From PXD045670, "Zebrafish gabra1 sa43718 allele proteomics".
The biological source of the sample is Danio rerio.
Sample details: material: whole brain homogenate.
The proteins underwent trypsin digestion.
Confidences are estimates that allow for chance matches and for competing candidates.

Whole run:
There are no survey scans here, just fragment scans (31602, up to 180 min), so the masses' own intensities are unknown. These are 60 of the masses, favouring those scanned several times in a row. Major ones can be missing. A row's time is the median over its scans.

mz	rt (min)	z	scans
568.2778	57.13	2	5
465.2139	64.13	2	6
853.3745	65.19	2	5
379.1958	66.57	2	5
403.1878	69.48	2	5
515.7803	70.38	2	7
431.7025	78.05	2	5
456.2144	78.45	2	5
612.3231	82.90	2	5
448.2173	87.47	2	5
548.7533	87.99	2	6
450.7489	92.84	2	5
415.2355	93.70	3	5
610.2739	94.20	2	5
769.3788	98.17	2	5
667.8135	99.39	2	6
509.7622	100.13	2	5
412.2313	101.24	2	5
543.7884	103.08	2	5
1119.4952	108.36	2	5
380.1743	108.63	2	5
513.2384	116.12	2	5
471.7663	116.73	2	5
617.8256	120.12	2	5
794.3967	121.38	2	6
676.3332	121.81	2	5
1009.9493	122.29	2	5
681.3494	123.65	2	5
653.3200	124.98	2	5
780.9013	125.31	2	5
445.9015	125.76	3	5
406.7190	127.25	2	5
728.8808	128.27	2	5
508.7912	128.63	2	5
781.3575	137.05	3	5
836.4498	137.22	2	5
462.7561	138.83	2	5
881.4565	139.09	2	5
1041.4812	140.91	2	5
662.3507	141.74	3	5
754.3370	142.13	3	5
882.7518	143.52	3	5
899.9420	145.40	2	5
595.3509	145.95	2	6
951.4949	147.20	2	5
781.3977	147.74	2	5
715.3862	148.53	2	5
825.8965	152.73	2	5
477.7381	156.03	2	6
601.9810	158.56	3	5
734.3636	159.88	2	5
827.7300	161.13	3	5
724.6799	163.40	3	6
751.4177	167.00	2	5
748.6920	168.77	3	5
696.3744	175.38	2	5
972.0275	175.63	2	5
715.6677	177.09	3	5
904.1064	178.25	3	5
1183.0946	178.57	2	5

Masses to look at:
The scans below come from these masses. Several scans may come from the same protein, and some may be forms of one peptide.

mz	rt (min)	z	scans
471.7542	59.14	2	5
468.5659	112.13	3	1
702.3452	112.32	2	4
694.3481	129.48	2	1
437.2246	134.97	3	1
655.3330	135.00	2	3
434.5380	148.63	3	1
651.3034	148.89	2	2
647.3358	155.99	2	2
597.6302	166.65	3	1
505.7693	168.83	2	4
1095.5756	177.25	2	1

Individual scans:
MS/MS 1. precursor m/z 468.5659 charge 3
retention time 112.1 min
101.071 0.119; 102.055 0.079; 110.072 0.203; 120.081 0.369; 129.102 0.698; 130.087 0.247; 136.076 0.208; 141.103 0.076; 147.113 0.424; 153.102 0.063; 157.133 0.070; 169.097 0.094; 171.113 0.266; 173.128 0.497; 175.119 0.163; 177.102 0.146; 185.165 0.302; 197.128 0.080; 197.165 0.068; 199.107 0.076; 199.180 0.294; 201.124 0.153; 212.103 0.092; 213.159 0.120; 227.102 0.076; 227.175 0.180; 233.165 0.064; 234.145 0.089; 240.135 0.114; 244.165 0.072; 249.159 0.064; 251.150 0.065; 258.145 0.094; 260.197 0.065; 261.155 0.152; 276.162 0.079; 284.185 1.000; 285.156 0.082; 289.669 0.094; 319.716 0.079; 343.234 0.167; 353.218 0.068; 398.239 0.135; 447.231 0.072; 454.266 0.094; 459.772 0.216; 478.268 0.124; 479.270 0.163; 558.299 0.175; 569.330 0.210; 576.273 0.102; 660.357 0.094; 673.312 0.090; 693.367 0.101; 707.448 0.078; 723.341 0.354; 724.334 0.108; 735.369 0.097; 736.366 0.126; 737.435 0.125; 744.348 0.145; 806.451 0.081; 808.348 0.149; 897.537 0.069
Proposed sequence: ILGNPTADDM[+15.9949]VNK 0.90
From: Myosin, light chain 1, alkali; skeletal, fast (myl1, Q6P0G6)
Peaks accounted for: 129.102: y1-H2O, 130.087: y1-NH3, 147.113: y1, 199.180: a2, 227.175: b2, 261.155: y2, 398.239: b4, 447.231: p-CH4SO+++, 478.268: b5-NH3, 673.312: y6-CH4SO, 744.348: y7-CH4SO, 808.348: y7

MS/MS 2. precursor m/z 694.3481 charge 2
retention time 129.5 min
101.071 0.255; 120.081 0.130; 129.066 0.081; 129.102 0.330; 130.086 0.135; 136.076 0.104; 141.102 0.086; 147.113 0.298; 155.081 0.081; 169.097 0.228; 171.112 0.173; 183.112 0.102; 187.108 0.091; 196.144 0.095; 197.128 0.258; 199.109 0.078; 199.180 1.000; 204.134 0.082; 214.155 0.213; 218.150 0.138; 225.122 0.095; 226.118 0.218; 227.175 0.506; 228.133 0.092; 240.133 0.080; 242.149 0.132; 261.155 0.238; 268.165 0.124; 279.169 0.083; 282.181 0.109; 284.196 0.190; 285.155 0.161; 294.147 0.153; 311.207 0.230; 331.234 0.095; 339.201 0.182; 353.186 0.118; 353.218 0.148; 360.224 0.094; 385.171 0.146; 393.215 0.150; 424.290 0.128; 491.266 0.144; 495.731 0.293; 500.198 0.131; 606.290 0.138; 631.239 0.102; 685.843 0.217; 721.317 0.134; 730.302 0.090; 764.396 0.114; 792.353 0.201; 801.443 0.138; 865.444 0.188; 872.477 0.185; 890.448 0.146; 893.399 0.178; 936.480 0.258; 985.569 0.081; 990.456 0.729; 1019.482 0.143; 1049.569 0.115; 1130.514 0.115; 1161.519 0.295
Relative to scan 1, this peptide measures about 15.99 Da lighter. Shared peaks include scan 1's b2, y1 and y2. Moved by the same mass: scan 1's y7 to 792.353.
Proposed sequence: ILGNPTADDMVNK 0.99
From: Myosin, light chain 1, alkali; skeletal, fast (myl1, Q6P0G6)
Peaks accounted for: 129.102: y1-H2O, 130.086: y1-NH3, 147.113: y1, 199.109: PT internal, 199.180: a2, 227.175: b2, 261.155: y2, 284.196: b3, 285.155: LGN internal, 360.224: y3, 385.171: PTAD internal, 491.266: y4, 495.731: y9++, 500.198: PTADD internal, 606.290: y5, 631.239: PTADDM internal, 721.317: y6, 764.396: b8-H2O, 792.353: y7, 893.399: y8, 990.456: y9, 1161.519: y11
Likely also present: LGPALATGNTVVM[+15.9949]K, charge 2, m/z 694.39; its peaks: 171.112: b2, 268.165: b3, 294.147: y2, 339.201: b4, 393.215: y3, 865.444: y8, 936.480: y9, 1049.569: y10

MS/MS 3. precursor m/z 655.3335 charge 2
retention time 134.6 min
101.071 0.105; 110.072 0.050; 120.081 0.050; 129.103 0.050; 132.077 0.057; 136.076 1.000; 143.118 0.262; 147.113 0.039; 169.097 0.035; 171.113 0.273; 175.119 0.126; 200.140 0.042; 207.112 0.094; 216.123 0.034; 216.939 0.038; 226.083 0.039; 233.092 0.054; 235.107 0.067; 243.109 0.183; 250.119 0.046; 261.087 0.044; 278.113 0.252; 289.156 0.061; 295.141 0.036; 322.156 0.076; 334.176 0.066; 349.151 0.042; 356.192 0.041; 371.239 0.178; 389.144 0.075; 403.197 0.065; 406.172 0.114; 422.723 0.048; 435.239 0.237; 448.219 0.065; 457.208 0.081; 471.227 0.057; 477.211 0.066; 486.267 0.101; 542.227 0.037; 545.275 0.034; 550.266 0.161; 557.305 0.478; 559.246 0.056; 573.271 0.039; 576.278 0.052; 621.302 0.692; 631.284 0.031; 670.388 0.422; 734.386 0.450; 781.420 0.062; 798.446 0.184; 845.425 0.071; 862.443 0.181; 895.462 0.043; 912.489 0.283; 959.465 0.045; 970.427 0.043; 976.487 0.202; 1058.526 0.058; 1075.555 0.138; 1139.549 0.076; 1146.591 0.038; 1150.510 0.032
Proposed sequence: VAYNQIADIM[+15.9949]R 0.99
From: Myosin, light chain 1, alkali; skeletal, fast (myl1, Q6P0G6)
Peaks accounted for: 101.071: imm Q, 136.076: imm Y, 143.118: a2, 171.113: b2, 175.119: y1, 207.112: AY-CO internal, 235.107: AY internal, 243.109: NQ internal, 250.119: YN-CO internal, 278.113: YN internal, 322.156: y2, 334.176: b3, 349.151: AYN internal, 356.192: NQI internal, 371.239: y3-CH4SO, 406.172: YNQ internal, 422.723: y7-H2O++, 435.239: y3, 448.219: b4, 477.211: AYNQ internal, 486.267: y4-CH4SO, 550.266: y4, 557.305: y5-CH4SO, 559.246: b5-NH3, 576.278: b5, 621.302: y5, 670.388: y6-CH4SO, 734.386: y6, 798.446: y7-CH4SO, 845.425: y7-NH3, 862.443: y7, 912.489: y8-CH4SO, 959.465: y8-NH3, 976.487: y8, 1075.555: y9-CH4SO, 1139.549: y9, 1146.591: y10-CH4SO

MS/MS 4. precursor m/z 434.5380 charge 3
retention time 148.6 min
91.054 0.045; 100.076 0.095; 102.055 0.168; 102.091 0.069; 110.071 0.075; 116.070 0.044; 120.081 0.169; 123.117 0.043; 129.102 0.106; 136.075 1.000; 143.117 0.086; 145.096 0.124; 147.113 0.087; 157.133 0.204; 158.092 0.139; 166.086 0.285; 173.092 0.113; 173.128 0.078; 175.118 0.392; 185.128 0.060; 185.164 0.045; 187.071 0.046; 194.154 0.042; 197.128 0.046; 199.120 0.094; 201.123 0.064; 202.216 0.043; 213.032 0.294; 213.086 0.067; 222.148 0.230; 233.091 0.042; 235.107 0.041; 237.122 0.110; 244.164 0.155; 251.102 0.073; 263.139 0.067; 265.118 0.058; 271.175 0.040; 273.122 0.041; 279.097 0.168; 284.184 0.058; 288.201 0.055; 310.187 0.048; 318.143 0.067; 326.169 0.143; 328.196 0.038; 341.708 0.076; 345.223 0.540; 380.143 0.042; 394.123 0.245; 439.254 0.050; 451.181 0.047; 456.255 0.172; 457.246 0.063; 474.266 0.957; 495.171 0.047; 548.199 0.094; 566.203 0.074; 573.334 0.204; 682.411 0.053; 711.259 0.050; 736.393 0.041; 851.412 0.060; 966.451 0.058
Proposed sequence: ATYDDYVEGLR 0.99
From: Myosin, light chain 1, alkali; skeletal, fast (myl1, Q6P0G6)
Peaks accounted for: 102.055: imm E, 136.075: imm Y, 145.096: a2, 158.092: y1-NH3, 173.092: b2, 175.118: y1, 187.071: EG internal, 237.122: TY-CO internal, 251.102: YD-CO internal, 263.139: YV internal, 265.118: TY internal, 271.175: y2-NH3, 279.097: YD internal, 288.201: y2, 318.143: b3-H2O, 328.196: y3-NH3, 345.223: y3, 380.143: TYD internal, 394.123: YDD internal, 451.181: b4, 456.255: y4-H2O, 474.266: y4, 495.171: TYDD internal, 548.199: b5-H2O, 566.203: b5, 573.334: y5, 711.259: b6-H2O, 736.393: y6, 966.451: y8

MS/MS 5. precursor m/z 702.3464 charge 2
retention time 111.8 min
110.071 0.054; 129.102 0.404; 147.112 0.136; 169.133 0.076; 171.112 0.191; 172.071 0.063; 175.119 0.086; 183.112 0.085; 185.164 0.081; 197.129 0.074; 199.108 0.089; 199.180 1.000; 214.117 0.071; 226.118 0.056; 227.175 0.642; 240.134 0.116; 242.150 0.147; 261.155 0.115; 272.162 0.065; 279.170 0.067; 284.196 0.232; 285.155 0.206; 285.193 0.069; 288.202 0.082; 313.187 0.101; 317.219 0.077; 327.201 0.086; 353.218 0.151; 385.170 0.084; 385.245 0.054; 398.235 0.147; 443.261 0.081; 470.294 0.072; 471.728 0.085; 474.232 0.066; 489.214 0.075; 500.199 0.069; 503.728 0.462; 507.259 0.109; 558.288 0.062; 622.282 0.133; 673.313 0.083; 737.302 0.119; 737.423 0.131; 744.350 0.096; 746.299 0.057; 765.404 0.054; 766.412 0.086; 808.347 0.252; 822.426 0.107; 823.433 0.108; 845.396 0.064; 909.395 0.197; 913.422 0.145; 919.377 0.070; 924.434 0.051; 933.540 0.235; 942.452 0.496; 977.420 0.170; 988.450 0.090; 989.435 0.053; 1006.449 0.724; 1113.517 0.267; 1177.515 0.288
Same neutral mass as scan 1, at another charge and at about the same time. Recurring here: that scan's b2, b4, y1, y2 and y7.
Proposed sequence: ILGNPTADDM[+15.9949]VNK 0.99
From: Myosin, light chain 1, alkali; skeletal, fast (myl1, Q6P0G6)
Peaks accounted for: 129.102: y1-H2O, 147.112: y1, 171.112: LG internal, 172.071: GN internal, 199.108: PT internal, 199.180: a2, 214.117: VN internal, 227.175: b2, 261.155: y2, 284.196: b3, 285.155: LGN internal, 385.170: PTAD internal, 398.235: b4, 443.261: y4-CH4SO, 471.728: y9-CH4SO++, 500.199: PTADD internal, 503.728: y9++, 507.259: y4, 558.288: y5-CH4SO, 622.282: y5, 673.313: y6-CH4SO, 744.350: y7-CH4SO, 808.347: y7, 845.396: y8-CH4SO, 909.395: y8, 942.452: y9-CH4SO, 1006.449: y9, 1113.517: y11-CH4SO, 1177.515: y11

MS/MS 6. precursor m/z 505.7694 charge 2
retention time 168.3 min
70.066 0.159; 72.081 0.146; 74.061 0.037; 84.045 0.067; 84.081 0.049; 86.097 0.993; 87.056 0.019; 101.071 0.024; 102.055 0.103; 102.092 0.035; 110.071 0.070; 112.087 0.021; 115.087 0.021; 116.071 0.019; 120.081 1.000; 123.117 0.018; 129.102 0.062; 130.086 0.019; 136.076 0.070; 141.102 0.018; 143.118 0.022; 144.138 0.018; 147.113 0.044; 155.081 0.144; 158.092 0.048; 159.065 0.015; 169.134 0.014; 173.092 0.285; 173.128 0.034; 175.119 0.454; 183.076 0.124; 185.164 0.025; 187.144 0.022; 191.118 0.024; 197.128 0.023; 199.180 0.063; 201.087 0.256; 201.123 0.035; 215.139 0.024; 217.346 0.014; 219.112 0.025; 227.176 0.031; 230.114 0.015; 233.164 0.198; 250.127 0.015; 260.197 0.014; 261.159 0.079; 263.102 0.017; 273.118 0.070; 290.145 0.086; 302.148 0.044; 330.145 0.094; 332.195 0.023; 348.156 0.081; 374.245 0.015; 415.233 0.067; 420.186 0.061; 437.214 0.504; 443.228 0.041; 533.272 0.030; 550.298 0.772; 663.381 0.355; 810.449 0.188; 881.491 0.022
Proposed sequence: EAFLLFDR 0.99
From: Myosin, light chain 1, alkali; skeletal, fast (myl1, Q6P0G6)
Peaks accounted for: 84.045: imm E-H2O, 86.097: imm L/I, 102.055: a1, 112.087: imm R-NH3, 120.081: imm F, 158.092: y1-NH3, 173.092: a2, 175.119: y1, 183.076: b2-H2O, 191.118: AF-CO internal, 199.180: LL-CO internal, 201.087: b2, 219.112: AF internal, 227.176: LL internal, 233.164: FL-CO internal, 261.159: FL internal, 263.102: FD internal, 273.118: y2-NH3, 290.145: y2, 330.145: b3-H2O, 332.195: y5++, 348.156: b3, 374.245: FLL internal, 420.186: y3-NH3, 437.214: y3, 443.228: b4-H2O, 533.272: y4-NH3, 550.298: y4, 663.381: y5, 810.449: y6, 881.491: y7

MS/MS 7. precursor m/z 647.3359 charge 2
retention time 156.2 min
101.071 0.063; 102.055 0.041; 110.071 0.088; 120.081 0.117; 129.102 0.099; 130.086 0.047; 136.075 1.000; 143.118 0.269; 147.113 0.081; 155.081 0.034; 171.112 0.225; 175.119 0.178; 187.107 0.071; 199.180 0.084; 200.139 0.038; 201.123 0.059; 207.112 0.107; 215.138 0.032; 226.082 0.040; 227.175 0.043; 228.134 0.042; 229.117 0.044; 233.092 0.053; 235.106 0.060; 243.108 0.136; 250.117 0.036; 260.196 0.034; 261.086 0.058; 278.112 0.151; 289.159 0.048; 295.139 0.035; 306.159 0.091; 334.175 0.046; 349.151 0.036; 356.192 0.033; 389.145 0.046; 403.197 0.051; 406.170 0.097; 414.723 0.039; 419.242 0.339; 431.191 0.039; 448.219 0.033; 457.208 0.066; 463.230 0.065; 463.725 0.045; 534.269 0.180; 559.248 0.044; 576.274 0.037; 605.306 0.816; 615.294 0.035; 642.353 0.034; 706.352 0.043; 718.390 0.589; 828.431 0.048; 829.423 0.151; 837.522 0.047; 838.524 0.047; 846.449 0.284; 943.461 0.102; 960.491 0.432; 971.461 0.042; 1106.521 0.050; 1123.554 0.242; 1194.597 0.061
Relative to scan 3, the neutral mass is about 16.00 Da lighter. Recurring here: that scan's b2, b3, b4, b5 and y1. Moved by the same mass: scan 3's y2 to 306.159, y3 to 419.242, y4 to 534.269, y5 to 605.306, y6 to 718.390.
Proposed sequence: VAYNQIADIMR 0.99
From: Myosin, light chain 1, alkali; skeletal, fast (myl1, Q6P0G6)
Peaks accounted for: 101.071: imm Q, 136.075: imm Y, 143.118: a2, 171.112: b2, 175.119: y1, 201.123: DI-CO internal, 207.112: AY-CO internal, 229.117: DI internal, 235.106: AY internal, 243.108: NQ internal, 250.117: YN-CO internal, 278.112: YN internal, 306.159: y2, 334.175: b3, 349.151: AYN internal, 356.192: NQI internal, 406.170: YNQ internal, 414.723: y7-H2O++, 419.242: y3, 431.191: b4-NH3, 448.219: b4, 534.269: y4, 559.248: b5-NH3, 576.274: b5, 605.306: y5, 718.390: y6, 828.431: y7-H2O, 829.423: y7-NH3, 846.449: y7, 943.461: y8-NH3, 960.491: y8, 1106.521: y9-NH3, 1123.554: y9, 1194.597: y10

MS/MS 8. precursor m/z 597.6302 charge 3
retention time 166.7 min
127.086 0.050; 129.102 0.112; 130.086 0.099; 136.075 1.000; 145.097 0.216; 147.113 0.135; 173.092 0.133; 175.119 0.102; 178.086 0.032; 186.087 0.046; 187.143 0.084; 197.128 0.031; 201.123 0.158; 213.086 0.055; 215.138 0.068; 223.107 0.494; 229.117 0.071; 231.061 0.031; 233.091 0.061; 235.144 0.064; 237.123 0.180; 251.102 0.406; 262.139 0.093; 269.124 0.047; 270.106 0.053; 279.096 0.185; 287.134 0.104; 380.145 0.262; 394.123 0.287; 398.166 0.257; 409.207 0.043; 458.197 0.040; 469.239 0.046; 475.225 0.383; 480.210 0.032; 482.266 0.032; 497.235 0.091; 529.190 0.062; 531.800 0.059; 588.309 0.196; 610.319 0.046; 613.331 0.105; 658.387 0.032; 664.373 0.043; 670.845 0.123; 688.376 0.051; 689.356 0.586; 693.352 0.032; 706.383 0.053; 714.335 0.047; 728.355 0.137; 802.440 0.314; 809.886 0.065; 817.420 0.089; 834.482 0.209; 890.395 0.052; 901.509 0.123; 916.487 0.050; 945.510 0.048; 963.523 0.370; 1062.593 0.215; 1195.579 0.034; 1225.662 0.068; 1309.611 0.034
Relative to scan 4, this peptide measures about 489.28 Da heavier. Shared peaks include that scan's b2. Shifted by that mass: that scan's y3 to 834.482 (y7 here), y4 to 963.523 (y8 here), y5 to 1062.593 (y9 here), y6 to 1225.662 (y10 here).
Proposed sequence: ATYDDYVEGLRVFDK 0.90
From: Myosin, light chain 1, alkali; skeletal, fast (myl1, Q6P0G6)
Peaks accounted for: 129.102: y1-H2O, 130.086: y1-NH3, 136.075: imm Y, 145.097: a2, 147.113: y1, 173.092: b2, 262.139: y2, 380.145: TYD internal, 394.123: YDD internal, 409.207: y3, 482.266: y8++, 531.800: y9++, 613.331: y10++, 664.373: y5, 670.845: y11++, 728.355: y12++, 809.886: y13++, 834.482: y7, 945.510: y8-H2O, 963.523: y8, 1062.593: y9, 1225.662: y10

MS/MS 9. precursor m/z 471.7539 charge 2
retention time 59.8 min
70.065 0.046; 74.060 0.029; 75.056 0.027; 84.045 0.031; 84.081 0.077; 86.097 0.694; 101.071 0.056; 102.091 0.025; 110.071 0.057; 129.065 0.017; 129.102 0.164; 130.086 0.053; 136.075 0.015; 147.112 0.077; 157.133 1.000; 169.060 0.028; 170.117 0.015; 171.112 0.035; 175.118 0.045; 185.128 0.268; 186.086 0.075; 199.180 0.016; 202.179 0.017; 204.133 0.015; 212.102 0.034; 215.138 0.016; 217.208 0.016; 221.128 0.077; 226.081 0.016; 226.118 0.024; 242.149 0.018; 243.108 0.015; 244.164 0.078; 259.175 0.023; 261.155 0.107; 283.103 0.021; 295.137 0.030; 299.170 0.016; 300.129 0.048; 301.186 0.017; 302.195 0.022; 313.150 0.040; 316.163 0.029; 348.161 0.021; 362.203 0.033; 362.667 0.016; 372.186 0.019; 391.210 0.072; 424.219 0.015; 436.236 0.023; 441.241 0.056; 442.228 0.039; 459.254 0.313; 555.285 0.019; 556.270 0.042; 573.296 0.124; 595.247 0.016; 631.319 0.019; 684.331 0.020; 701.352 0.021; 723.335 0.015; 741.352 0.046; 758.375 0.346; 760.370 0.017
Proposed sequence: ALGQNPTNK 0.99
From: Myosin, light chain 1, alkali; skeletal, fast (myl1, Q6P0G6)
Peaks accounted for: 70.065: imm P, 74.060: imm T, 84.045: imm Q-NH3, 84.081: imm K-NH3, 86.097: imm L/I, 101.071: imm Q, 129.102: y1-H2O, 130.086: y1-NH3, 147.112: y1, 157.133: a2, 171.112: LG internal, 185.128: b2, 186.086: GQ internal, 212.102: NP internal, 221.128: y4-H2O++, 242.149: b3, 243.108: QN internal, 261.155: y2, 295.137: NPT-H2O internal, 299.170: LGQ internal, 300.129: GQN internal, 313.150: NPT internal, 362.203: y3, 436.236: y8++, 441.241: y4-H2O, 442.228: y4-NH3, 459.254: y4, 555.285: y5-H2O, 556.270: y5-NH3, 573.296: y5, 684.331: y6-NH3, 701.352: y6, 741.352: y7-NH3, 758.375: y7

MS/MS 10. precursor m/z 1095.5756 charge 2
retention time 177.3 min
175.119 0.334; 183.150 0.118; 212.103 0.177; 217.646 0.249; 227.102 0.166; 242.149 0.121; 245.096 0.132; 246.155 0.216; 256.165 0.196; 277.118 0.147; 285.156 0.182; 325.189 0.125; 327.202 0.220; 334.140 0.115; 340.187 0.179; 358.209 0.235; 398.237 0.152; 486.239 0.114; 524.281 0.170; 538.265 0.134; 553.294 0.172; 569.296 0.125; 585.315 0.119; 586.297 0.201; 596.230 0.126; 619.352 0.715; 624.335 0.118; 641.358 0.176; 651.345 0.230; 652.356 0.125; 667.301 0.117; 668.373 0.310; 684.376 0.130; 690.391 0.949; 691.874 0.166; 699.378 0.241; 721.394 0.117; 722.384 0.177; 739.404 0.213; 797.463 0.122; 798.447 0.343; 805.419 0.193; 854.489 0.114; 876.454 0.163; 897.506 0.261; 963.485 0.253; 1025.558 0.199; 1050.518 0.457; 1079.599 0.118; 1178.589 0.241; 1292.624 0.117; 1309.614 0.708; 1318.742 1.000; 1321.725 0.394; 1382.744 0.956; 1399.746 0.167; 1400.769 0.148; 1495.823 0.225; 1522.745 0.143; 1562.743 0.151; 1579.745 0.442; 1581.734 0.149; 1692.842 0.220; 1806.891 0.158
Proposed sequence: VDFEGFLPM[+15.9949]LQVVINNPNK 0.90
From: Myosin, light chain 1, alkali; skeletal, fast (myl1, Q6P0G6)
Peaks accounted for: 358.209: y3, 586.297: y5, 691.874: y12++, 699.378: y6, 798.447: y7, 897.506: y8, 1025.558: y9, 1318.742: y12-CH4SO, 1382.744: y12, 1495.823: y13

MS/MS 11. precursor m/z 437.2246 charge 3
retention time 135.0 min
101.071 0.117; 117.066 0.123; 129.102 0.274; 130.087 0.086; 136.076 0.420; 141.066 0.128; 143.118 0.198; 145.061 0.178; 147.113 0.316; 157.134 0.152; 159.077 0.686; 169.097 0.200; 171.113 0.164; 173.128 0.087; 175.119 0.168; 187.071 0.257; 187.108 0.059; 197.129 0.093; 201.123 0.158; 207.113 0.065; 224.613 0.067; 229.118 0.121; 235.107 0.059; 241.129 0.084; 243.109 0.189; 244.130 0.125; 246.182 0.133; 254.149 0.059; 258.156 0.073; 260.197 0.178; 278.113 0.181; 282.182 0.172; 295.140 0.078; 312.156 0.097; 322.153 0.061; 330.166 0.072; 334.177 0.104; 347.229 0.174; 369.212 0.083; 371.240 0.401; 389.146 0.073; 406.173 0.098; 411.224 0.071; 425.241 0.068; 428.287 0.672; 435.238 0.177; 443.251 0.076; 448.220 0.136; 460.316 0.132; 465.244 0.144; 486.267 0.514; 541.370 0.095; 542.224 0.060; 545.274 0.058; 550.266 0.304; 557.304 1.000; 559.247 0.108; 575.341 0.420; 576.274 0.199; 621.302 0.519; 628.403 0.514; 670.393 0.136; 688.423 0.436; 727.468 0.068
The same neutral mass as scan 3, at another charge and at about the same time. Recurring here: scan 3's b3, b4, b5, y1, y2, y3, y4 and y5.
Proposed sequence: VAYNQIADIM[+15.9949]R 0.99
From: Myosin, light chain 1, alkali; skeletal, fast (myl1, Q6P0G6)
Peaks accounted for: 101.071: imm Q, 136.076: imm Y, 143.118: a2, 171.113: b2, 175.119: y1, 258.156: y2-CH4SO, 322.153: y2, 334.177: b3, 371.240: y3-CH4SO, 406.173: YNQ internal, 435.238: y3, 448.220: b4, 486.267: y4-CH4SO, 550.266: y4, 557.304: y5-CH4SO, 559.247: b5-NH3, 576.274: b5, 621.302: y5, 670.393: y6-CH4SO
Likely also present: SGVSLPALK, charge 2, m/z 436.27; its peaks: 145.061: b2, 147.113: y1, 244.130: b3, 260.197: y2, 428.287: y4, 541.370: y5, 628.403: y6, 727.468: y7

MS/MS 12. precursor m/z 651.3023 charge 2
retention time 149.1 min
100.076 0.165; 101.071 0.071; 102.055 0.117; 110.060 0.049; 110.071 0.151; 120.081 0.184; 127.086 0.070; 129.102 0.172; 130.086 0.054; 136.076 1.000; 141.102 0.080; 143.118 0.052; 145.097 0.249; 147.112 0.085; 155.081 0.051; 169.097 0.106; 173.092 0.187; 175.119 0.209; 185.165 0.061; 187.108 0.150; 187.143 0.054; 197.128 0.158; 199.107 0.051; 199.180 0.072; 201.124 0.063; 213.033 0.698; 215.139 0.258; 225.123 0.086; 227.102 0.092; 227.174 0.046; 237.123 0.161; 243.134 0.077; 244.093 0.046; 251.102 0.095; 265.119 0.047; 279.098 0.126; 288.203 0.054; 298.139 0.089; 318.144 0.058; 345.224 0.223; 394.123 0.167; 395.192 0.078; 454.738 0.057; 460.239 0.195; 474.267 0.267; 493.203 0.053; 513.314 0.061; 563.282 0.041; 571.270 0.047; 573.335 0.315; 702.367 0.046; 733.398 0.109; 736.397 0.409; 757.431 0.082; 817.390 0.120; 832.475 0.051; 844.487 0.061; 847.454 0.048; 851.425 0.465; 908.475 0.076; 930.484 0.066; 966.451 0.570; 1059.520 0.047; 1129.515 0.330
The same neutral mass as scan 4, at another charge and at about the same time. Recurring here: that scan's b2, y1, y2, y3, y4, y5, y6 and y8.
Proposed sequence: ATYDDYVEGLR 0.99
From: Myosin, light chain 1, alkali; skeletal, fast (myl1, Q6P0G6)
Peaks accounted for: 102.055: imm E, 136.076: imm Y, 145.097: a2, 155.081: b2-H2O, 173.092: b2, 175.119: y1, 237.123: TY-CO internal, 251.102: YD-CO internal, 265.119: TY internal, 279.098: YD internal, 288.203: y2, 318.144: b3-H2O, 345.224: y3, 394.123: YDD internal, 474.267: y4, 573.335: y5, 736.397: y6, 851.425: y7, 966.451: y8, 1129.515: y9

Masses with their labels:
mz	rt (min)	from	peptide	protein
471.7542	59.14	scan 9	ALGQNPTNK	myl1
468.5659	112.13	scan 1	ILGNPTADDM[+15.9949]VNK	myl1
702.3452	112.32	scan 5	ILGNPTADDM[+15.9949]VNK	myl1
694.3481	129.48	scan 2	ILGNPTADDMVNK	myl1
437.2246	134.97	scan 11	VAYNQIADIM[+15.9949]R	myl1
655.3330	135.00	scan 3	VAYNQIADIM[+15.9949]R	myl1
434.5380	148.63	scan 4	ATYDDYVEGLR	myl1
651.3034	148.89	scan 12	ATYDDYVEGLR	myl1
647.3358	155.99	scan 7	VAYNQIADIMR	myl1
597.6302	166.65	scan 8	ATYDDYVEGLRVFDK	myl1
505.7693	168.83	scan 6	EAFLLFDR	myl1
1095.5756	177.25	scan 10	VDFEGFLPM[+15.9949]LQVVINNPNK	myl1

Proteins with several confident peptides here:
- Scans 1, 2, 3, 4, 5, 6, 7, 8, 9, 10, 11 and 12: 7 peptides of Myosin, light chain 1, alkali; skeletal, fast (myl1, Q6P0G6). These scans cover residues 53-60, 66-85, 90-102 and 104-137 of its 190 residues.